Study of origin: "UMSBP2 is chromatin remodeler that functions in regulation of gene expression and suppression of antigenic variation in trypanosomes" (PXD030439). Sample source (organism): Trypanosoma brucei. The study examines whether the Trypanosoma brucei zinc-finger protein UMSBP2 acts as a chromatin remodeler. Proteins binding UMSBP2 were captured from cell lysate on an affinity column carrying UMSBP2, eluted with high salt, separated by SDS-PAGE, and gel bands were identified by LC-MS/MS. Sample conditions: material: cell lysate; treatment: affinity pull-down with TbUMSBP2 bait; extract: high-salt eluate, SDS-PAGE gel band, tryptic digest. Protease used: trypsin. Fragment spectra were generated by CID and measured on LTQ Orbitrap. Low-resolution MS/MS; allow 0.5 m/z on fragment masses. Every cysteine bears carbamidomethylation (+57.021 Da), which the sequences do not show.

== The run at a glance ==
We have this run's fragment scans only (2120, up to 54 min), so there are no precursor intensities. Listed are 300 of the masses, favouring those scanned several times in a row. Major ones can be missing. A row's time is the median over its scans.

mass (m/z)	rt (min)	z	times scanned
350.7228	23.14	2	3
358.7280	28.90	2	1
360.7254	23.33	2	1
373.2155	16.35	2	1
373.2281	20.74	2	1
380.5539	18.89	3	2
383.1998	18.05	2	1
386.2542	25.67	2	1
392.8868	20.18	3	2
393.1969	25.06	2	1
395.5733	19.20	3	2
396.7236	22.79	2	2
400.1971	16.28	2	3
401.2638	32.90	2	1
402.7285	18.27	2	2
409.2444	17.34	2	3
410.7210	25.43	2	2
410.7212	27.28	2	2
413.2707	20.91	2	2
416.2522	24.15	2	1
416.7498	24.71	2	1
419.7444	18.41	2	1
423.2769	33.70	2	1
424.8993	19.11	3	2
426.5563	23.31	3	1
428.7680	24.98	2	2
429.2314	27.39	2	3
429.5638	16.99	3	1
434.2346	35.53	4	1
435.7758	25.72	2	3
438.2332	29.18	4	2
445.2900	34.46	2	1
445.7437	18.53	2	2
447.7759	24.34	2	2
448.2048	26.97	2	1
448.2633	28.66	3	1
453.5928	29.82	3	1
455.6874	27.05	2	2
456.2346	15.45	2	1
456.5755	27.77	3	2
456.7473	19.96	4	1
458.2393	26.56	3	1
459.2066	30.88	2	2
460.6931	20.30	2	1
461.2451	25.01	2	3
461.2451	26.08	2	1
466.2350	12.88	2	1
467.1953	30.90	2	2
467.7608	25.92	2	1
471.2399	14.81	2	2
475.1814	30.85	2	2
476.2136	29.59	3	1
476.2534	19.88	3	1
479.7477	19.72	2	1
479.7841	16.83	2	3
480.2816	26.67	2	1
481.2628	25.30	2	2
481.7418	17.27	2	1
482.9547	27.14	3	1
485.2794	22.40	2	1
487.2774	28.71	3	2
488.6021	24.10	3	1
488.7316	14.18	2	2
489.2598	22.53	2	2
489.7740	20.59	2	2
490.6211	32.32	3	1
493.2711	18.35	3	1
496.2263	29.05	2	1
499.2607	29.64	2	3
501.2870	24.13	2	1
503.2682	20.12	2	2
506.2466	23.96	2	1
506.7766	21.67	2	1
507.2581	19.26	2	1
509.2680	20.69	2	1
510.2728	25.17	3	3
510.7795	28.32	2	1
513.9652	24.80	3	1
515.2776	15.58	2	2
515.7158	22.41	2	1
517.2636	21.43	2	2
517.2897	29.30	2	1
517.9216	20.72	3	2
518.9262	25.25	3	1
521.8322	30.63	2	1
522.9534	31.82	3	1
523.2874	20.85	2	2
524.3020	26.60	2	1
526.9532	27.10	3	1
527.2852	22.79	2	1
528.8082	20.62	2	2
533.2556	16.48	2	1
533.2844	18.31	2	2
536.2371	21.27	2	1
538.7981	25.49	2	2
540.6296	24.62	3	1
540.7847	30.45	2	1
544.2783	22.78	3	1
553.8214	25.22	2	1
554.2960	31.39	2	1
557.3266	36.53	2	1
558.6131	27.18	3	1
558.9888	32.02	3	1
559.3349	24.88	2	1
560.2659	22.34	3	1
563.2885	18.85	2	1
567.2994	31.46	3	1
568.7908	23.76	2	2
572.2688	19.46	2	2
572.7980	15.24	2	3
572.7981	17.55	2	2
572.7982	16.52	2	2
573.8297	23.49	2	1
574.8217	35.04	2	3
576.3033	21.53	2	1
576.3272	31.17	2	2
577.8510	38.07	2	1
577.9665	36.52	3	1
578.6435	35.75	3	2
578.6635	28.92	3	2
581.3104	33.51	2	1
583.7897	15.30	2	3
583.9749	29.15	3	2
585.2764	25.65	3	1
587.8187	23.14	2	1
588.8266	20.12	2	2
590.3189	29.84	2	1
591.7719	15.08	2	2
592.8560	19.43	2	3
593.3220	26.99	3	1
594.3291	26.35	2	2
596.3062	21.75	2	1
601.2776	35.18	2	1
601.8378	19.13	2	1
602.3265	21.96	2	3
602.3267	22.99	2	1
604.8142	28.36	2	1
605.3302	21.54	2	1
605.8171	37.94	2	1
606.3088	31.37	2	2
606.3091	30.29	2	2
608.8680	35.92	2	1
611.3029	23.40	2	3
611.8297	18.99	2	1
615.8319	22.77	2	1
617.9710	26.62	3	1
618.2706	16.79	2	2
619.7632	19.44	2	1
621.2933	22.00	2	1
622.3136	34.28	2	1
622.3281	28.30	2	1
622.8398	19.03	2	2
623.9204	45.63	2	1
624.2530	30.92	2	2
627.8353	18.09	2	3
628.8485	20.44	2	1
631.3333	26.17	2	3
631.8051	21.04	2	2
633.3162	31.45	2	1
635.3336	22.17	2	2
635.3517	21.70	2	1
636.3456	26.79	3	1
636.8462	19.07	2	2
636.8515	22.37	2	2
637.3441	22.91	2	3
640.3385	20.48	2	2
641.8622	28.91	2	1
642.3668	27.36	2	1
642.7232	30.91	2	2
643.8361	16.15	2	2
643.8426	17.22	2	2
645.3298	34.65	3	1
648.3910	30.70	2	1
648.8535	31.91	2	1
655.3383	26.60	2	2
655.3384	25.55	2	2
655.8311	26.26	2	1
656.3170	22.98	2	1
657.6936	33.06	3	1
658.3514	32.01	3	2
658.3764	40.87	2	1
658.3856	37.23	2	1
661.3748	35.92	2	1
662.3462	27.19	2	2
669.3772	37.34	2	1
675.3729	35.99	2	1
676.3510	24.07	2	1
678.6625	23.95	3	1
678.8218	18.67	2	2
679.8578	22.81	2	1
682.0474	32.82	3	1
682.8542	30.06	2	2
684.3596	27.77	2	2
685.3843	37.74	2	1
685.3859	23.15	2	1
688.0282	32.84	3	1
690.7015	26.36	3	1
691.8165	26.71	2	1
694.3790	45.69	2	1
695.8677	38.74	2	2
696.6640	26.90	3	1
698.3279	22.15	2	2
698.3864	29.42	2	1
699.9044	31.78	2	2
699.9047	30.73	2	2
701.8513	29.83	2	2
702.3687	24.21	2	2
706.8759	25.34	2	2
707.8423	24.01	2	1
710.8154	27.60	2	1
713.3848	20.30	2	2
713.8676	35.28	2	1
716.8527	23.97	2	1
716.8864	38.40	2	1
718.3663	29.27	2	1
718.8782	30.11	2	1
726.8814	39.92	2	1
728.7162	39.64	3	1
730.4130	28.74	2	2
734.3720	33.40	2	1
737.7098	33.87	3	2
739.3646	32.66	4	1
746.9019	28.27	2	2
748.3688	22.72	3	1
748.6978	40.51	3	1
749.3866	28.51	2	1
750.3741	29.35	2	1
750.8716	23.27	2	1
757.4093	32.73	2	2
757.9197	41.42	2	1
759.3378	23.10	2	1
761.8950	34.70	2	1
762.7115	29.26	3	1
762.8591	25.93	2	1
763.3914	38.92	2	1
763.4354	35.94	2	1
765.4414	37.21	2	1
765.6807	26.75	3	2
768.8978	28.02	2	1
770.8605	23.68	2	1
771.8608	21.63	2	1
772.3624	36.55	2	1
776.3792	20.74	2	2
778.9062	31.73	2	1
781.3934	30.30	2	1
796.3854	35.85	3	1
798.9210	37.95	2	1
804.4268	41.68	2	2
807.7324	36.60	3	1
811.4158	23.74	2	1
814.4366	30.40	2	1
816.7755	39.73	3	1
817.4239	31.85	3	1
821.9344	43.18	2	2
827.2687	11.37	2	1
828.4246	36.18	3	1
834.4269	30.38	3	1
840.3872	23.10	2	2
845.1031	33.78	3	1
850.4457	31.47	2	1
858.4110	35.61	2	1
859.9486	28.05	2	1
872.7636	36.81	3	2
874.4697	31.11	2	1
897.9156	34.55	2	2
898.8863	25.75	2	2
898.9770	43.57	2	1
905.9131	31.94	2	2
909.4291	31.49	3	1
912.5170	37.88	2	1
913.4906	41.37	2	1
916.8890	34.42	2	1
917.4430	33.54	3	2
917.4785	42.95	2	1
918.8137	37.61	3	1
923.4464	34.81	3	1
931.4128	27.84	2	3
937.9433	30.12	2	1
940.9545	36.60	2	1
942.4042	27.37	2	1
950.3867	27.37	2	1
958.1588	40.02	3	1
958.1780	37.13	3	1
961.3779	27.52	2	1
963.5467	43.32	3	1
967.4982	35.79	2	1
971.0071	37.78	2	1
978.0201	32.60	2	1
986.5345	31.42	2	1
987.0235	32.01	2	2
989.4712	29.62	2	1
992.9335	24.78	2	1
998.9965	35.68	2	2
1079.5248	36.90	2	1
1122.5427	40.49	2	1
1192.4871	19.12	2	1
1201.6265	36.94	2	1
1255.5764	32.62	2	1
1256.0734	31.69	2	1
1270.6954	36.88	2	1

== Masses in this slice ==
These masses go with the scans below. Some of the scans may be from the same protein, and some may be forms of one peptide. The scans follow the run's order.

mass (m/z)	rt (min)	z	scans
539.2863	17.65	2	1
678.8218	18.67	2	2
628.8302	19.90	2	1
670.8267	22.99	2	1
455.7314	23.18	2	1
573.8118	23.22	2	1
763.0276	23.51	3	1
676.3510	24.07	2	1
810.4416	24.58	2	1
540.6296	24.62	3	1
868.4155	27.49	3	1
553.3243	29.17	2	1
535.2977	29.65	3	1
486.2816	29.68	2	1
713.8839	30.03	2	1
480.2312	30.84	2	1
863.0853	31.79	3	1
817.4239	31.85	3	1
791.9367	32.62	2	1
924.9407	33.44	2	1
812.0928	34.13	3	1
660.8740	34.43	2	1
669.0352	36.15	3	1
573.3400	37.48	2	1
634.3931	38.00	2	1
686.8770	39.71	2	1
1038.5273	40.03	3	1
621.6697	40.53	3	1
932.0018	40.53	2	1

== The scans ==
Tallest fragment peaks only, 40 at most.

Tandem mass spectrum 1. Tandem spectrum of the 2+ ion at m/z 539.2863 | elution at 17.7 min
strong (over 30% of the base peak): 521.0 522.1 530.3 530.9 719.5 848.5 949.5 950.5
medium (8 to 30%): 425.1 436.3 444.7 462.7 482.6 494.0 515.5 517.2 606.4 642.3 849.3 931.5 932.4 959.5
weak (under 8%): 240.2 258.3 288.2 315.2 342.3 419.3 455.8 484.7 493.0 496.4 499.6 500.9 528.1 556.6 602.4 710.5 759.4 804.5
Rank 1: KTELAVCEK [99%]
From: Asparagine synthetase a, putative (Tb07.27M11.260, Q57WT9)
Peak identities: 436.3 is y3+; 606.4 is y5+; 719.5 is y6+; 848.5 is y7+; 425.1 is y7++; 949.5 is y8+; 642.3 is b6+; 931.5 is b8+; 258.3 is y2-H2O+; 419.3 is y3-NH3+; 517.2 is y4-H2O+; 932.4 is y8-NH3+; 342.3 is b3-NH3+; 515.5 is a5+; 530.3 is precursor-H2O++; 849.3 is y7+ 13C; 950.5 is y8+ 13C

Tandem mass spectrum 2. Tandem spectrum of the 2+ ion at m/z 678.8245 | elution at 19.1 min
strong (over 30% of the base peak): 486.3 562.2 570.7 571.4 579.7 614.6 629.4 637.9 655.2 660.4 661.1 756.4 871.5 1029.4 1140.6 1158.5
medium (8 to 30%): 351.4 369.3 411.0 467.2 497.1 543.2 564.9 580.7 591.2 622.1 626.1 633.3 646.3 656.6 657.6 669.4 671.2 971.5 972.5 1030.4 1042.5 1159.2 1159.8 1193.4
Rank 1: VVEGTDTPM(+15.99)TYK [99%]
From: peptidylprolyl isomerase (Tb09.211.1350, Q38E20)
Peak identities: 655.2 is y5+; 756.4 is y6+; 871.5 is y7+; 972.5 is y8+; 1029.4 is y9+; 1158.5 is y10+; 579.7 is y10++; 629.4 is y11++; 486.3 is b5+; 1030.4 is y9+ 13C

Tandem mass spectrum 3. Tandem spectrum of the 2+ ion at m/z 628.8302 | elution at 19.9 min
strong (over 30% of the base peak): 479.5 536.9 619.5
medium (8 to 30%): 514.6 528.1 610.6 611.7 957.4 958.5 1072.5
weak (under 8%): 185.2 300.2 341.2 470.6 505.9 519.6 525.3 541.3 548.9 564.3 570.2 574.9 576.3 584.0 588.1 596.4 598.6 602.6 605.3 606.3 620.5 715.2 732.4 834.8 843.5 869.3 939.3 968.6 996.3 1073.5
Rank 1: ALDPQNTEVAAK [90%]
From: peptidylprolyl isomerase (Tb09.211.1350, Q38E20)
Peak identities: 732.4 is y7+; 957.4 is y9+; 479.5 is y9++; 1072.5 is y10+; 536.9 is y10++; 185.2 is b2+; 300.2 is b3+; 525.3 is b5+; 869.3 is b8+; 968.6 is b9+; 843.5 is y8-NH3+; 619.5 is precursor-H2O++; 958.5 is y9+ 13C; 1073.5 is y10+ 13C

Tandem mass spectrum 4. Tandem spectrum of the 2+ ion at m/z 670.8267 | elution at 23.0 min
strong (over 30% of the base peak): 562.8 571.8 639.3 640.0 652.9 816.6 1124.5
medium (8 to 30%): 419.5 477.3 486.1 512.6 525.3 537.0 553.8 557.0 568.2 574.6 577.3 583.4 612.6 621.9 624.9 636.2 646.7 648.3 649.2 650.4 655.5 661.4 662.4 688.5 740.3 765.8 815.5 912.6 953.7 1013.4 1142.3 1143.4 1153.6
Against scan 2, this peptide measures about 16.00 Da lighter. Recurring here: that scan's b5+. Shifted by that mass, divided by the ion's charge: scan 2's y5+ to 639.3, y6+ to 740.3, y9+ to 1013.4, y10+ to 1142.3, y10++ to 571.8.
Rank 1: VVEGTDTPMTYK [90%]
From: peptidylprolyl isomerase (Tb09.211.1350, Q38E20)
Peak identities: 639.3 is y5+; 740.3 is y6+; 1013.4 is y9+; 1142.3 is y10+; 571.8 is y10++; 486.1 is b5+; 562.8 is y10-H2O++; 1143.4 is y10+ 13C

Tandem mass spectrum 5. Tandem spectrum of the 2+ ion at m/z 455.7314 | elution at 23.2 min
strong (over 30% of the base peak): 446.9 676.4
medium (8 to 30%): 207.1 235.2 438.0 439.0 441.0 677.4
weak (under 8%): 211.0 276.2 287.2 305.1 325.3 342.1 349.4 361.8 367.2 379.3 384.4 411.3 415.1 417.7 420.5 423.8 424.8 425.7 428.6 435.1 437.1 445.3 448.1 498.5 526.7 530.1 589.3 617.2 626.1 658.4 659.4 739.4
Rank 1: SFSEALEK [40%]
From: Asparagine synthetase a, putative (Tb07.27M11.260, Q57WT9), if the peptide is right
Peak identities: 276.2 is y2+; 589.3 is y5+; 676.4 is y6+; 235.2 is b2+; 658.4 is y6-H2O+; 617.2 is b6-H2O+; 207.1 is a2+; 446.9 is precursor-H2O++; 677.4 is y6+ 13C

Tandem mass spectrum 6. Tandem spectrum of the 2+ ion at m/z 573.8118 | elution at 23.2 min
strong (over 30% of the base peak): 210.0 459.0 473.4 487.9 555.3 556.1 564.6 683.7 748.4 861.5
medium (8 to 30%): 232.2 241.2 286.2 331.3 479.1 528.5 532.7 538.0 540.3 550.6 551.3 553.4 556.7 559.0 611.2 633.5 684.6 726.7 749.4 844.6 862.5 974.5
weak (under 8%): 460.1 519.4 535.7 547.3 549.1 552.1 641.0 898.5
Rank 1: TAILDNSTVGR [99%]
From: mannose-1-phosphate guanylyltransferase (Tb08.26N11.540, Q581X7)
Peak identities: 232.2 is y2+; 331.3 is y3+; 519.4 is y5+; 633.5 is y6+; 748.4 is y7+; 861.5 is y8+; 974.5 is y9+; 487.9 is y9++; 286.2 is b3+; 611.2 is b6-NH3+; 898.5 is b9-NH3+; 564.6 is precursor-H2O++; 749.4 is y7+ 13C; 862.5 is y8+ 13C

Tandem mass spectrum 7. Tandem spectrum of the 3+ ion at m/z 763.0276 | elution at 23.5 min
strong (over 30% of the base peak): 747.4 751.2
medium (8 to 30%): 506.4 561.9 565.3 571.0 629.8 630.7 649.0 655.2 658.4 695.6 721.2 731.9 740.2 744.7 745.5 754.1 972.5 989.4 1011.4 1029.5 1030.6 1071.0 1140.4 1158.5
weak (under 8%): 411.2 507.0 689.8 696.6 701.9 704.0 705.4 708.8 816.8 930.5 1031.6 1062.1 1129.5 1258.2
Relative to scan 2, this peptide measures about 930.43 Da heavier. Shared peaks include scan 2's y8+, y9+ and y10+.
Rank 1: ALCTGNEGKVVEGTDTPM(+15.99)TYK [90%]
From: peptidylprolyl isomerase (Tb09.211.1350, Q38E20)
Peak identities: 411.2 is y3+; 972.5 is y8+; 1029.5 is y9+; 1158.5 is y10+; 701.9 is y19+++; 1129.5 is b11+; 565.3 is b11++; 658.4 is b13++; 708.8 is b14++; 816.8 is b16++; 989.4 is b19++; 1071.0 is b20++; 571.0 is y10-H2O++; 507.0 is b10-H2O++; 1062.1 is b20-H2O++

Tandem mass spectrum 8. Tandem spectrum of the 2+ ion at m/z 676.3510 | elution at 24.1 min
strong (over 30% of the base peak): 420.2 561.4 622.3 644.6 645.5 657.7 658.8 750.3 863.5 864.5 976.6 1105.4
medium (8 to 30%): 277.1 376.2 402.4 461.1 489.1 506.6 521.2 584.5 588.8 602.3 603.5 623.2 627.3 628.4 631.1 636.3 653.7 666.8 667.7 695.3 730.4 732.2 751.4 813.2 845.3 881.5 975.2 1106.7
Rank 1: VM(+15.99)ELLQTTSSAR [99%]
From: 2-amino-3-ketobutyrate coenzyme A ligase, mitochondrial (Tb08.11J15.760, Q57YK7)
Peak identities: 420.2 is y4+; 521.2 is y5+; 622.3 is y6+; 750.3 is y7+; 863.5 is y8+; 976.6 is y9+; 1105.4 is y10+; 376.2 is b3+; 602.3 is b5+; 730.4 is b6+; 489.1 is b4+ or y9++; 623.2 is y6+ 13C; 751.4 is y7+ 13C; 864.5 is y8+ 13C

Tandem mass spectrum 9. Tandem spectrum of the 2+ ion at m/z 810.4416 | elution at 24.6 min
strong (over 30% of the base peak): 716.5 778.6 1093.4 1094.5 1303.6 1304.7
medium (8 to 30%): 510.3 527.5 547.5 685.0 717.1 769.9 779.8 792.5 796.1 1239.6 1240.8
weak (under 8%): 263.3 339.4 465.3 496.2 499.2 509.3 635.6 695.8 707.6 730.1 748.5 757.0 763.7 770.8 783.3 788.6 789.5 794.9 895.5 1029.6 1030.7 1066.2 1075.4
Rank 1: TSKPIPTM(+15.99)NSLSSLK [99%]
From: Asparagine synthetase a, putative (Tb07.27M11.260, Q57WT9)
Peak identities: 748.5 is y7+; 895.5 is y8+; 1093.4 is y10+; 1303.6 is y12+; 716.5 is y13++; 527.5 is b5+; 1075.4 is y10-H2O+; 509.3 is b5-H2O+; 510.3 is b5-NH3+; 547.5 is y5+ or y10++; 1094.5 is y10+ 13C; 1304.7 is y12+ 13C

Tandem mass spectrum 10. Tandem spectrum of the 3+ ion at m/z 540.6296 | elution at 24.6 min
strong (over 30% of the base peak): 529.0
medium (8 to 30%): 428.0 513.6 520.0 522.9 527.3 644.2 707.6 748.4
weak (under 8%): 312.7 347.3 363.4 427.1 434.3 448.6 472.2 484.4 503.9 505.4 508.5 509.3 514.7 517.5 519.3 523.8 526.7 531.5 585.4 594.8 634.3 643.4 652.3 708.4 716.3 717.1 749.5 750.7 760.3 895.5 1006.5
Same neutral mass as scan 9, at another charge and at about the same time. Recurring here: that scan's b5+, y7+, y8+ and y13++.
Rank 1: TSKPIPTM(+15.99)NSLSSLK [99%]
From: Asparagine synthetase a, putative (Tb07.27M11.260, Q57WT9)
Peak identities: 347.3 is y3+; 434.3 is y4+; 634.3 is y6+; 748.4 is y7+; 895.5 is y8+; 652.3 is y12++; 716.3 is y13++; 527.3 is b5+; 363.4 is b7++; 644.2 is y12-NH3++; 509.3 is b5-H2O+; 428.0 is b8-H2O++; 749.5 is y7+ 13C

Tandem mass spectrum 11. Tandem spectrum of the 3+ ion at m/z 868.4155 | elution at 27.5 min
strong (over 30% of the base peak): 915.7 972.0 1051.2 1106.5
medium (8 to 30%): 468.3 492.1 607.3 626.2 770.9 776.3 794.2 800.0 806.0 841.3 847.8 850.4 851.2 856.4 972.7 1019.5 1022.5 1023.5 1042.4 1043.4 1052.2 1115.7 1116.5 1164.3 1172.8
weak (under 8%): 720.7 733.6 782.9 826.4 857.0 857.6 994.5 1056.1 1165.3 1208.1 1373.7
Rank 1: TSANEGTINEM(+15.99)LIACHNNAAASAVK [90%]
From: peptidylprolyl isomerase (Tb09.211.1350, Q38E20)
Peak identities: 492.1 is y10++; 607.3 is y12++; 720.7 is y14++; 794.2 is y15++; 915.7 is y17++; 972.0 is y18++; 1022.5 is y19++; 1051.2 is y20++; 1115.7 is y21++; 1172.8 is y22++; 1208.1 is y23++; 806.0 is y23+++; 1106.5 is y21-H2O++; 1373.7 is b13-NH3+; 1056.1 is b20-H2O++; 1164.3 is b11+ or y22-NH3++

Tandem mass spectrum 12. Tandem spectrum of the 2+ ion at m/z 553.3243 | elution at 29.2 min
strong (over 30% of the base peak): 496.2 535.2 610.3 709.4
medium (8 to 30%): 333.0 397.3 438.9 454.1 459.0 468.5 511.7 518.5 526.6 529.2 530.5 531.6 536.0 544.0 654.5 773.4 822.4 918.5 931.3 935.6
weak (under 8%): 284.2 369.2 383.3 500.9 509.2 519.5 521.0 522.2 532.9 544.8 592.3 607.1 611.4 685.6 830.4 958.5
Rank 1: AVILVGGYGTR [99%]
From: mannose-1-phosphate guanylyltransferase (Tb08.26N11.540, Q581X7)
Peak identities: 333.0 is y3+; 496.2 is y4+; 709.4 is y7+; 822.4 is y8+; 935.6 is y9+; 468.5 is y9++; 284.2 is b3+; 397.3 is b4+; 773.4 is b8+; 830.4 is b9+; 931.3 is b10+; 918.5 is y9-NH3+; 369.2 is a4+; 535.2 is b6-H2O+ or y5-H2O+; 610.3 is y6+ or b7+

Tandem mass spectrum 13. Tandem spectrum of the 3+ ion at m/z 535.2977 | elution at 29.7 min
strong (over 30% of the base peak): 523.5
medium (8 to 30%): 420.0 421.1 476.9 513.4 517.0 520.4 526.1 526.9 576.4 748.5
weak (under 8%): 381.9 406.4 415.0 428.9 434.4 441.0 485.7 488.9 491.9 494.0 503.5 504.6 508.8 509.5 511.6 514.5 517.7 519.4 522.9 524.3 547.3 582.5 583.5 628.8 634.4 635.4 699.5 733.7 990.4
Relative to scan 10, this peptide measures about 16.00 Da lighter. Shared peaks include that scan's y4+, y6+ and y7+.
Rank 1: TSKPIPTMNSLSSLK [90%]
From: Asparagine synthetase a, putative (Tb07.27M11.260, Q57WT9)
Peak identities: 434.4 is y4+; 547.3 is y5+; 634.4 is y6+; 748.5 is y7+; 428.9 is b8++; 420.0 is b8-H2O++; 476.9 is b9-H2O++; 520.4 is b10-H2O++

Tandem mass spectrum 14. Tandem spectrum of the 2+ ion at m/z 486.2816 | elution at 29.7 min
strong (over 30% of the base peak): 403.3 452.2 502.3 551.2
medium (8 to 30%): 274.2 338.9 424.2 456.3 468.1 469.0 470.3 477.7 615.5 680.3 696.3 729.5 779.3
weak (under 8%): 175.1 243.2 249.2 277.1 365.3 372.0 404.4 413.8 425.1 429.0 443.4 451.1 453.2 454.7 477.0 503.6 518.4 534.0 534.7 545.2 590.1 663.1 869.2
Rank 1: ELNLVEVR [99%]
From: Asparagine synthetase a, putative (Tb07.27M11.260, Q57WT9)
Peak identities: 175.1 is y1+; 274.2 is y2+; 403.3 is y3+; 502.3 is y4+; 615.5 is y5+; 729.5 is y6+; 365.3 is y6++; 243.2 is b2+; 470.3 is b4+; 404.4 is y3+ 13C

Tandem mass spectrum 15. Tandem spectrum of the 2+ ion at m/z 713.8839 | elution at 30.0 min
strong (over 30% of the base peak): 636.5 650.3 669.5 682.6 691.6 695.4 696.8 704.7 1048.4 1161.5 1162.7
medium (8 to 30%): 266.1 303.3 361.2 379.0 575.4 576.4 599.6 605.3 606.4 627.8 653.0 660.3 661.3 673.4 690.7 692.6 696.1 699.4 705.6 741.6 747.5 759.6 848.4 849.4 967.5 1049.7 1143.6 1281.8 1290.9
Rank 1: HQISLTGDDSLLK [99%]
From: Asparagine synthetase a, putative (Tb07.27M11.260, Q57WT9)
Peak identities: 575.4 is y5+; 747.5 is y7+; 848.4 is y8+; 1048.4 is y10+; 1161.5 is y11+; 266.1 is b2+; 967.5 is b9+; 673.4 is y6-NH3+; 1143.6 is y11-H2O+; 636.5 is y12-H2O++; 361.2 is b3-H2O+; 704.7 is precursor-H2O++; 576.4 is y5+ 13C; 1162.7 is y11+ 13C

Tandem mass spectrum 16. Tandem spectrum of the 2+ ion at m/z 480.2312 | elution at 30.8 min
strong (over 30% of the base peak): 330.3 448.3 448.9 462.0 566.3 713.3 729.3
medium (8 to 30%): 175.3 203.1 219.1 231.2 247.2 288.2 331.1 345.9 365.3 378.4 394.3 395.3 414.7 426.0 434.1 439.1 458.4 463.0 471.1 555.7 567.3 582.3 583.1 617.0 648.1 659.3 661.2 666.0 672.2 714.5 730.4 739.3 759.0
Rank 1: MVM(+15.99)FM(+15.99)LR [90%]
From: Asparagine synthetase a, putative (Tb07.27M11.260, Q57WT9)
Peak identities: 175.3 is y1+; 288.2 is y2+; 582.3 is y4+; 729.3 is y5+; 365.3 is y5++; 414.7 is y6++; 231.2 is b2+; 672.2 is b5+; 203.1 is a2+; 471.1 is precursor-H2O++; 583.1 is y4+ 13C; 730.4 is y5+ 13C

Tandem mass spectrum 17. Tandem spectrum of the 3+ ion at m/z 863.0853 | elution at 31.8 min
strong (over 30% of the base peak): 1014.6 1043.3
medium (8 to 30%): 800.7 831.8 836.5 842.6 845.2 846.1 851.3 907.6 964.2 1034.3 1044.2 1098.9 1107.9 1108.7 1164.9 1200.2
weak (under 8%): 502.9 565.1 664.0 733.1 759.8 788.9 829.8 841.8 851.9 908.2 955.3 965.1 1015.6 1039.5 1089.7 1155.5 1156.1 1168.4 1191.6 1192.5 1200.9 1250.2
Relative to scan 11, the neutral mass is about 15.99 Da lighter. Moved by the same mass, divided by the ion's charge: scan 11's y17++ to 907.6, y18++ to 964.2, y19++ to 1014.6, y20++ to 1043.3, y21++ to 1107.9.
Rank 1: TSANEGTINEMLIACHNNAAASAVK [90%]
From: peptidylprolyl isomerase (Tb09.211.1350, Q38E20)
Peak identities: 845.2 is y9+; 664.0 is y13++; 907.6 is y17++; 964.2 is y18++; 1014.6 is y19++; 1043.3 is y20++; 1107.9 is y21++; 1164.9 is y22++; 1200.2 is y23++; 800.7 is y23+++; 1098.9 is y21-H2O++ or y21-NH3++; 846.1 is y9+ 13C

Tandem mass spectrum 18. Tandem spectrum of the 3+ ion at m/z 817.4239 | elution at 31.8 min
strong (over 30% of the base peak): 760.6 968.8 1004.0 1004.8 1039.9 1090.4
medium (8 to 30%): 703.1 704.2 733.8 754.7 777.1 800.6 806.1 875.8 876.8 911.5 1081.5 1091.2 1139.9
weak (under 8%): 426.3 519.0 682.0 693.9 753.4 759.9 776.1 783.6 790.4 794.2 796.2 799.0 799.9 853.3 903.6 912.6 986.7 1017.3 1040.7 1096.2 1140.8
Rank 1: TAVTAANANAVLTGEGRPFSM(+15.99)VTR [90%]
From: Farnesyl pyrophosphate synthetase, putative (Tb09.160.4300, Q38EX7)
Peak identities: 853.3 is y7+; 733.8 is y13++; 783.6 is y14++; 875.8 is y16++; 911.5 is y17++; 968.8 is y18++; 1004.0 is y19++; 1039.9 is y20++; 1090.4 is y21++; 1139.9 is y22++; 426.3 is b5-H2O+; 790.4 is b17-H2O++; 1081.5 is y21-H2O++ or y21-NH3++

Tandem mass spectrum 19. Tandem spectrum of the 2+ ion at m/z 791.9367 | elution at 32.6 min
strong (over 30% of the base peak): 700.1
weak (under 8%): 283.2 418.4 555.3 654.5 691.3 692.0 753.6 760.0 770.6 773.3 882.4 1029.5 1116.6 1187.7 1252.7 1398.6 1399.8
Rank 1: AIPNASFEVVHSLAK [99%]
From: Asparagine synthetase a, putative (Tb07.27M11.260, Q57WT9)
Peak identities: 555.3 is y5+; 654.5 is y6+; 1029.5 is y9+; 1116.6 is y10+; 1187.7 is y11+; 700.1 is y13++; 1252.7 is b12+

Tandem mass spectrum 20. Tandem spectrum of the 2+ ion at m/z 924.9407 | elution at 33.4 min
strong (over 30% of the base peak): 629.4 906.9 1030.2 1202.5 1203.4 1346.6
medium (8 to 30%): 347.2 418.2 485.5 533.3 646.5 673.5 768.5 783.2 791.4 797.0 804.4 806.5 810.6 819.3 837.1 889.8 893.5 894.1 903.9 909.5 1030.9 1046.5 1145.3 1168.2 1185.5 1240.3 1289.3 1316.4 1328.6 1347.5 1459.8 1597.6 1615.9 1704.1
Rank 1: GTACLGSGDPESAIADLSK [99%]
From: peptidylprolyl isomerase (Tb09.211.1350, Q38E20)
Peak identities: 347.2 is y3+; 533.3 is y5+; 646.5 is y6+; 804.4 is y8+; 1030.2 is y10+; 1202.5 is y12+; 1346.6 is y14+; 1459.8 is y15+; 810.6 is y16++; 819.3 is b9+; 1316.4 is b14+; 1615.9 is b17+; 1328.6 is y14-H2O+; 837.1 is y17-H2O++; 791.4 is a9+; 629.4 is b7-H2O+ or y6-NH3+; 1185.5 is b13-H2O+ or y12-NH3+; 1347.5 is y14+ 13C

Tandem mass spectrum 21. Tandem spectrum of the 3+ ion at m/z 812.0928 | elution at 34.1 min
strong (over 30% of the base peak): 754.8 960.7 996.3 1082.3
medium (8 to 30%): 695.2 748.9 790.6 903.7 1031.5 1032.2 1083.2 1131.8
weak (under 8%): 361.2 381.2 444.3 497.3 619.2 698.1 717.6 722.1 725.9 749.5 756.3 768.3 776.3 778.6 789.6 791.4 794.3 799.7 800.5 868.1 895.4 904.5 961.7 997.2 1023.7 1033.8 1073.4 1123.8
Against scan 18, this peptide measures about 15.99 Da lighter. Moved by the same mass, divided by the ion's charge: that scan's y13++ to 725.9, y16++ to 868.1, y17++ to 903.7, y18++ to 960.7, y19++ to 996.3.
Rank 1: TAVTAANANAVLTGEGRPFSMVTR [90%]
From: Farnesyl pyrophosphate synthetase, putative (Tb09.160.4300, Q38EX7)
Peak identities: 725.9 is y13++; 868.1 is y16++; 903.7 is y17++; 960.7 is y18++; 996.3 is y19++; 1031.5 is y20++; 1082.3 is y21++; 1131.8 is y22++; 754.8 is y22+++; 444.3 is b5+; 748.9 is y22-H2O+++; 790.6 is b17-H2O++

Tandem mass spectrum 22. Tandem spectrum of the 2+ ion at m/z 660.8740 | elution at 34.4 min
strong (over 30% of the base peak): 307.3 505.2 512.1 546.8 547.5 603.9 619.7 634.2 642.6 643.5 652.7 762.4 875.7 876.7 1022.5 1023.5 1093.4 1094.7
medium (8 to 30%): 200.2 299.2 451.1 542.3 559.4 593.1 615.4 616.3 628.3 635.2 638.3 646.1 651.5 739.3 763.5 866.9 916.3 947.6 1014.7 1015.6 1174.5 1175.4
Rank 1: NLAFLKEVVCK [99%]
From: Asparagine synthetase a, putative (Tb07.27M11.260, Q57WT9)
Peak identities: 307.3 is y2+; 505.2 is y4+; 634.2 is y5+; 762.4 is y6+; 875.7 is y7+; 1022.5 is y8+; 512.1 is y8++; 1093.4 is y9+; 547.5 is y9++; 603.9 is y10++; 299.2 is b3+; 559.4 is b5+; 1014.7 is b9+; 1174.5 is b10+; 542.3 is b5-NH3+; 200.2 is a2+; 652.7 is precursor-NH3++; 635.2 is y5+ 13C; 763.5 is y6+ 13C; 876.7 is y7+ 13C; 1015.6 is b9+ 13C

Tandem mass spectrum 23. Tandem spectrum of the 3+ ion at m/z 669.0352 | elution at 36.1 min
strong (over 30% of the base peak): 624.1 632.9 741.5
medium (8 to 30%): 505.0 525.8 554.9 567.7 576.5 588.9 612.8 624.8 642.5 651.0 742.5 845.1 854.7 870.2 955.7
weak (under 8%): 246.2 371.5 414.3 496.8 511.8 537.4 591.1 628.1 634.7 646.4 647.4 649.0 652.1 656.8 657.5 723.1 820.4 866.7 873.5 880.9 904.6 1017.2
Rank 1: TM(+15.99)VDM(+15.99)KAGIATLPTLLAAR [90%]
From: Farnesyl pyrophosphate synthetase, putative (Tb09.160.4300, Q38EX7)
Peak identities: 246.2 is y2+; 741.5 is y7+; 371.5 is y7++; 854.7 is y8+; 955.7 is y9+; 634.7 is y13++; 525.8 is b10++; 576.5 is b11++; 632.9 is b12++; 845.1 is b16++; 505.0 is y10-H2O++; 870.2 is y17-H2O++; 624.1 is b12-H2O++; 723.1 is b14-H2O++; 567.7 is b11-H2O++ or b11-NH3++; 742.5 is y7+ 13C

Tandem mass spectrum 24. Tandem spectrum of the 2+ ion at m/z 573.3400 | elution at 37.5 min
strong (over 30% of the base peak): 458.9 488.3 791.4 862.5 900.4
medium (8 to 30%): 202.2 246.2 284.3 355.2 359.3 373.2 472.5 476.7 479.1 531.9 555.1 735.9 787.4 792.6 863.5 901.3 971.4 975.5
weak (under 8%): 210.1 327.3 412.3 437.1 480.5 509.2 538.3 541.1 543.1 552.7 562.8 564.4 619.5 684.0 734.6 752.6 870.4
Rank 1: AVLAGDFLLAR [99%]
From: Farnesyl pyrophosphate synthetase, putative (Tb09.160.4300, Q38EX7)
Peak identities: 246.2 is y2+; 359.3 is y3+; 472.5 is y4+; 619.5 is y5+; 791.4 is y7+; 862.5 is y8+; 975.5 is y9+; 488.3 is y9++; 284.3 is b3+; 355.2 is b4+; 412.3 is b5+; 787.4 is b8+; 900.4 is b9+; 971.4 is b10+; 509.2 is b6-H2O+; 327.3 is a4+; 564.4 is precursor-H2O++; 792.6 is y7+ 13C; 863.5 is y8+ 13C; 901.3 is b9+ 13C

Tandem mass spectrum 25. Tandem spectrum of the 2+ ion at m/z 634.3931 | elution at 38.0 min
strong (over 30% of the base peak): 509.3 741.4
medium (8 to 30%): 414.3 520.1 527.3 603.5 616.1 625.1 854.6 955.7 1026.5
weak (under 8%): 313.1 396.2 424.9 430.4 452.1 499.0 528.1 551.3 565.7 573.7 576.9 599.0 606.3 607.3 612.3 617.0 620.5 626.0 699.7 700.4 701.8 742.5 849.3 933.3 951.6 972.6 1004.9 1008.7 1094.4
Compared with scan 23, this peptide measures about 737.31 Da lighter. The peaks in common include scan 23's y7+, y8+ and y9+.
Rank 1: AGIATLPTLLAAR [99%]
From: Farnesyl pyrophosphate synthetase, putative (Tb09.160.4300, Q38EX7)
Peak identities: 430.4 is y4+; 741.4 is y7+; 854.6 is y8+; 955.7 is y9+; 1026.5 is y10+; 599.0 is y12++; 313.1 is b4+; 414.3 is b5+; 527.3 is b6+; 951.6 is b10+; 1008.7 is y10-H2O+; 396.2 is b5-H2O+; 509.3 is b6-H2O+; 606.3 is b7-H2O+; 528.1 is b6+ 13C; 742.5 is y7+ 13C

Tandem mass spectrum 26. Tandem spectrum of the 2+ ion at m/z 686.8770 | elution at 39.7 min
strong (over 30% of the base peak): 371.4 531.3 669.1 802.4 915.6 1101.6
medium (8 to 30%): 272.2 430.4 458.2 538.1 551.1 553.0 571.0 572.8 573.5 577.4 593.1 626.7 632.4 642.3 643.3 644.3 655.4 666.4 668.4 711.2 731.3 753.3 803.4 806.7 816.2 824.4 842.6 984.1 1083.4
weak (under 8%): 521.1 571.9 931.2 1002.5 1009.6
Rank 1: ASLWIASLCVPR [99%]
From: Farnesyl pyrophosphate synthetase, putative (Tb09.160.4300, Q38EX7)
Peak identities: 371.4 is y3+; 531.3 is y4+; 644.3 is y5+; 731.3 is y6+; 802.4 is y7+; 915.6 is y8+; 1101.6 is y9+; 458.2 is b4+; 642.3 is b6+; 842.6 is b8+; 1002.5 is b9+; 824.4 is b8-H2O+; 430.4 is a4+; 272.2 is b3+ or y2+; 803.4 is y7+ 13C

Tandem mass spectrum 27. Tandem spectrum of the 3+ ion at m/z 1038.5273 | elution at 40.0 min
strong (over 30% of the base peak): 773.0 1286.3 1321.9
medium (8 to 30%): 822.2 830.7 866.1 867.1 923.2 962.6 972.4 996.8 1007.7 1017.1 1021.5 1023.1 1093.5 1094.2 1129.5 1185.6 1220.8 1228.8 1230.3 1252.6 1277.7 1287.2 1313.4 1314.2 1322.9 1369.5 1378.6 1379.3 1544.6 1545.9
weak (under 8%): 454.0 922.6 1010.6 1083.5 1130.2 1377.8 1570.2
Rank 1: TGSLIANSLAATAVLADPSNSAHEVAAGEYGR [90%]
From: Farnesyl pyrophosphate synthetase, putative (Tb09.160.4300, Q38EX7)
Peak identities: 1544.6 is y15+; 773.0 is y15++; 830.7 is y16++; 866.1 is y17++; 922.6 is y18++; 972.4 is y19++; 1007.7 is y20++; 1093.5 is y22++; 1129.5 is y23++; 1185.6 is y24++; 1286.3 is y26++; 1321.9 is y27++; 1378.6 is y28++; 1083.5 is b12-NH3+; 1252.6 is b14-H2O+; 822.2 is y8+ or y16-NH3++

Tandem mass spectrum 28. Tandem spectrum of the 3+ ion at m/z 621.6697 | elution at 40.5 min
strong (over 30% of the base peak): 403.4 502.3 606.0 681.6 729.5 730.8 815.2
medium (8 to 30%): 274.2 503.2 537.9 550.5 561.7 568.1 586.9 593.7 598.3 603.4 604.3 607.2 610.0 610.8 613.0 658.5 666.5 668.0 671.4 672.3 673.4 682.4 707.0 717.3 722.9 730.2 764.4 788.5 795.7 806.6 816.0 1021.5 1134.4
Against scan 14, the neutral mass is about 891.44 Da heavier. Recurring here: that scan's y2+, y3+, y4+ and y6+.
Rank 1: SFSEALEKELNLVEVR [99%]
From: Asparagine synthetase a, putative (Tb07.27M11.260, Q57WT9)
Peak identities: 274.2 is y2+; 403.4 is y3+; 502.3 is y4+; 729.5 is y6+; 550.5 is y9++; 671.4 is y11++; 707.0 is y12++; 815.2 is y14++; 764.4 is b7+; 1021.5 is b9+; 568.1 is b10++; 681.6 is b12++; 730.8 is b13++; 795.7 is b14++; 606.0 is y10-H2O++; 503.2 is y4+ 13C

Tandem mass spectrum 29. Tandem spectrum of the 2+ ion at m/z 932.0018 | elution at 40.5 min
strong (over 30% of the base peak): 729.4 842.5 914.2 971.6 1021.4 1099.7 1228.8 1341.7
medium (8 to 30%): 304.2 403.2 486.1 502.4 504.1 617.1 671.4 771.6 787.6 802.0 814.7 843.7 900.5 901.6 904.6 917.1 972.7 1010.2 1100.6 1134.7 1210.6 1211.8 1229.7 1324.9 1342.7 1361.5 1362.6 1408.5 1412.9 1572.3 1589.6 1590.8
Same neutral mass as scan 28, at another charge and at about the same time. Shared peaks include that scan's b9+, y3+, y4+, y6+ and y11++.
Rank 1: SFSEALEKELNLVEVR [99%]
From: Asparagine synthetase a, putative (Tb07.27M11.260, Q57WT9)
Peak identities: 403.2 is y3+; 502.4 is y4+; 729.4 is y6+; 842.5 is y7+; 971.6 is y8+; 486.1 is y8++; 1099.7 is y9+; 1228.8 is y10+; 1341.7 is y11+; 671.4 is y11++; 1412.9 is y12+; 771.6 is y13++; 1021.4 is b9+; 1134.7 is b10+; 1361.5 is b12+; 1589.6 is b14+; 1324.9 is y11-NH3+; 304.2 is b3-H2O+; 504.1 is b5-H2O+; 972.7 is y8+ 13C; 1100.6 is y9+ 13C; 1229.7 is y10+ 13C; 1342.7 is y11+ 13C

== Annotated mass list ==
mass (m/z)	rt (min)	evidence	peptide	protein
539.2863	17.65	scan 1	KTELAVCEK	Tb07.27M11.260
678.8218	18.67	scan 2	VVEGTDTPM(+15.99)TYK	peptidylprolyl isomerase (Q38E20)
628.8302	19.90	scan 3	ALDPQNTEVAAK	peptidylprolyl isomerase (Q38E20)
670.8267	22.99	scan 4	VVEGTDTPMTYK	peptidylprolyl isomerase (Q38E20)
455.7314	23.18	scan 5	SFSEALEK (only a guess)	Tb07.27M11.260, if the peptide is right
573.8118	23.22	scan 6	TAILDNSTVGR	Tb08.26N11.540
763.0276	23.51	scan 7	ALCTGNEGKVVEGTDTPM(+15.99)TYK	peptidylprolyl isomerase (Q38E20)
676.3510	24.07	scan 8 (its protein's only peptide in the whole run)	VM(+15.99)ELLQTTSSAR	Tb08.11J15.760 (rests on one peptide)
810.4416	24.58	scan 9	TSKPIPTM(+15.99)NSLSSLK	Tb07.27M11.260
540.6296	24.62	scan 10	TSKPIPTM(+15.99)NSLSSLK	Tb07.27M11.260
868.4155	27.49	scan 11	TSANEGTINEM(+15.99)LIACHNNAAASAVK	peptidylprolyl isomerase (Q38E20)
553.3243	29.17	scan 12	AVILVGGYGTR	Tb08.26N11.540
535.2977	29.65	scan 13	TSKPIPTMNSLSSLK	Tb07.27M11.260
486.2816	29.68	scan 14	ELNLVEVR	Tb07.27M11.260
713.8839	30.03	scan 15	HQISLTGDDSLLK	Tb07.27M11.260
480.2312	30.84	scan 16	MVM(+15.99)FM(+15.99)LR	Tb07.27M11.260
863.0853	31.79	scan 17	TSANEGTINEMLIACHNNAAASAVK	peptidylprolyl isomerase (Q38E20)
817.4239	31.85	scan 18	TAVTAANANAVLTGEGRPFSM(+15.99)VTR	Farnesyl pyrophosphate synthetase, putative (Q38EX7)
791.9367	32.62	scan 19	AIPNASFEVVHSLAK	Tb07.27M11.260
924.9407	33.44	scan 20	GTACLGSGDPESAIADLSK	peptidylprolyl isomerase (Q38E20)
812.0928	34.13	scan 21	TAVTAANANAVLTGEGRPFSMVTR	Farnesyl pyrophosphate synthetase, putative (Q38EX7)
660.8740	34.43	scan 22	NLAFLKEVVCK	Tb07.27M11.260
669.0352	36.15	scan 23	TM(+15.99)VDM(+15.99)KAGIATLPTLLAAR	Farnesyl pyrophosphate synthetase, putative (Q38EX7)
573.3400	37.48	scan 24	AVLAGDFLLAR	Farnesyl pyrophosphate synthetase, putative (Q38EX7)
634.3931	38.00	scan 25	AGIATLPTLLAAR	Farnesyl pyrophosphate synthetase, putative (Q38EX7)
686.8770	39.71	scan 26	ASLWIASLCVPR	Farnesyl pyrophosphate synthetase, putative (Q38EX7)
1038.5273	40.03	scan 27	TGSLIANSLAATAVLADPSNSAHEVAAGEYGR	Farnesyl pyrophosphate synthetase, putative (Q38EX7)
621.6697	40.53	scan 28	SFSEALEKELNLVEVR	Tb07.27M11.260
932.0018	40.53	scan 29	SFSEALEKELNLVEVR	Tb07.27M11.260

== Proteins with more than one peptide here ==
- Scans 1, 9, 10, 13, 14, 15, 16, 19, 22, 28 and 29: 8 peptides of Asparagine synthetase a, putative (Tb07.27M11.260, Q57WT9). These scans cover residues 22-37, 65-79, 132-142, 149-157, 238-252, 285-297 and 322-328 of its 351 residues. Scan 5 may belong here too.
- Scans 2, 3, 4, 7, 11, 17 and 20: 5 peptides of peptidylprolyl isomerase (Tb09.211.1350, Q38E20). These scans cover residues 38-58, 245-269, 298-316 and 319-330 of its 354 residues.
- Scans 6 and 12: 2 peptides of mannose-1-phosphate guanylyltransferase (Tb08.26N11.540, Q581X7). These scans cover residues 3-13 and 298-308 of its 369 residues.
- Scans 18, 21, 23, 24, 25, 26 and 27: 6 peptides of Farnesyl pyrophosphate synthetase, putative (Tb09.160.4300, Q38EX7). These scans cover residues 10-33, 151-173, 210-241 and 267-285 of its 359 residues.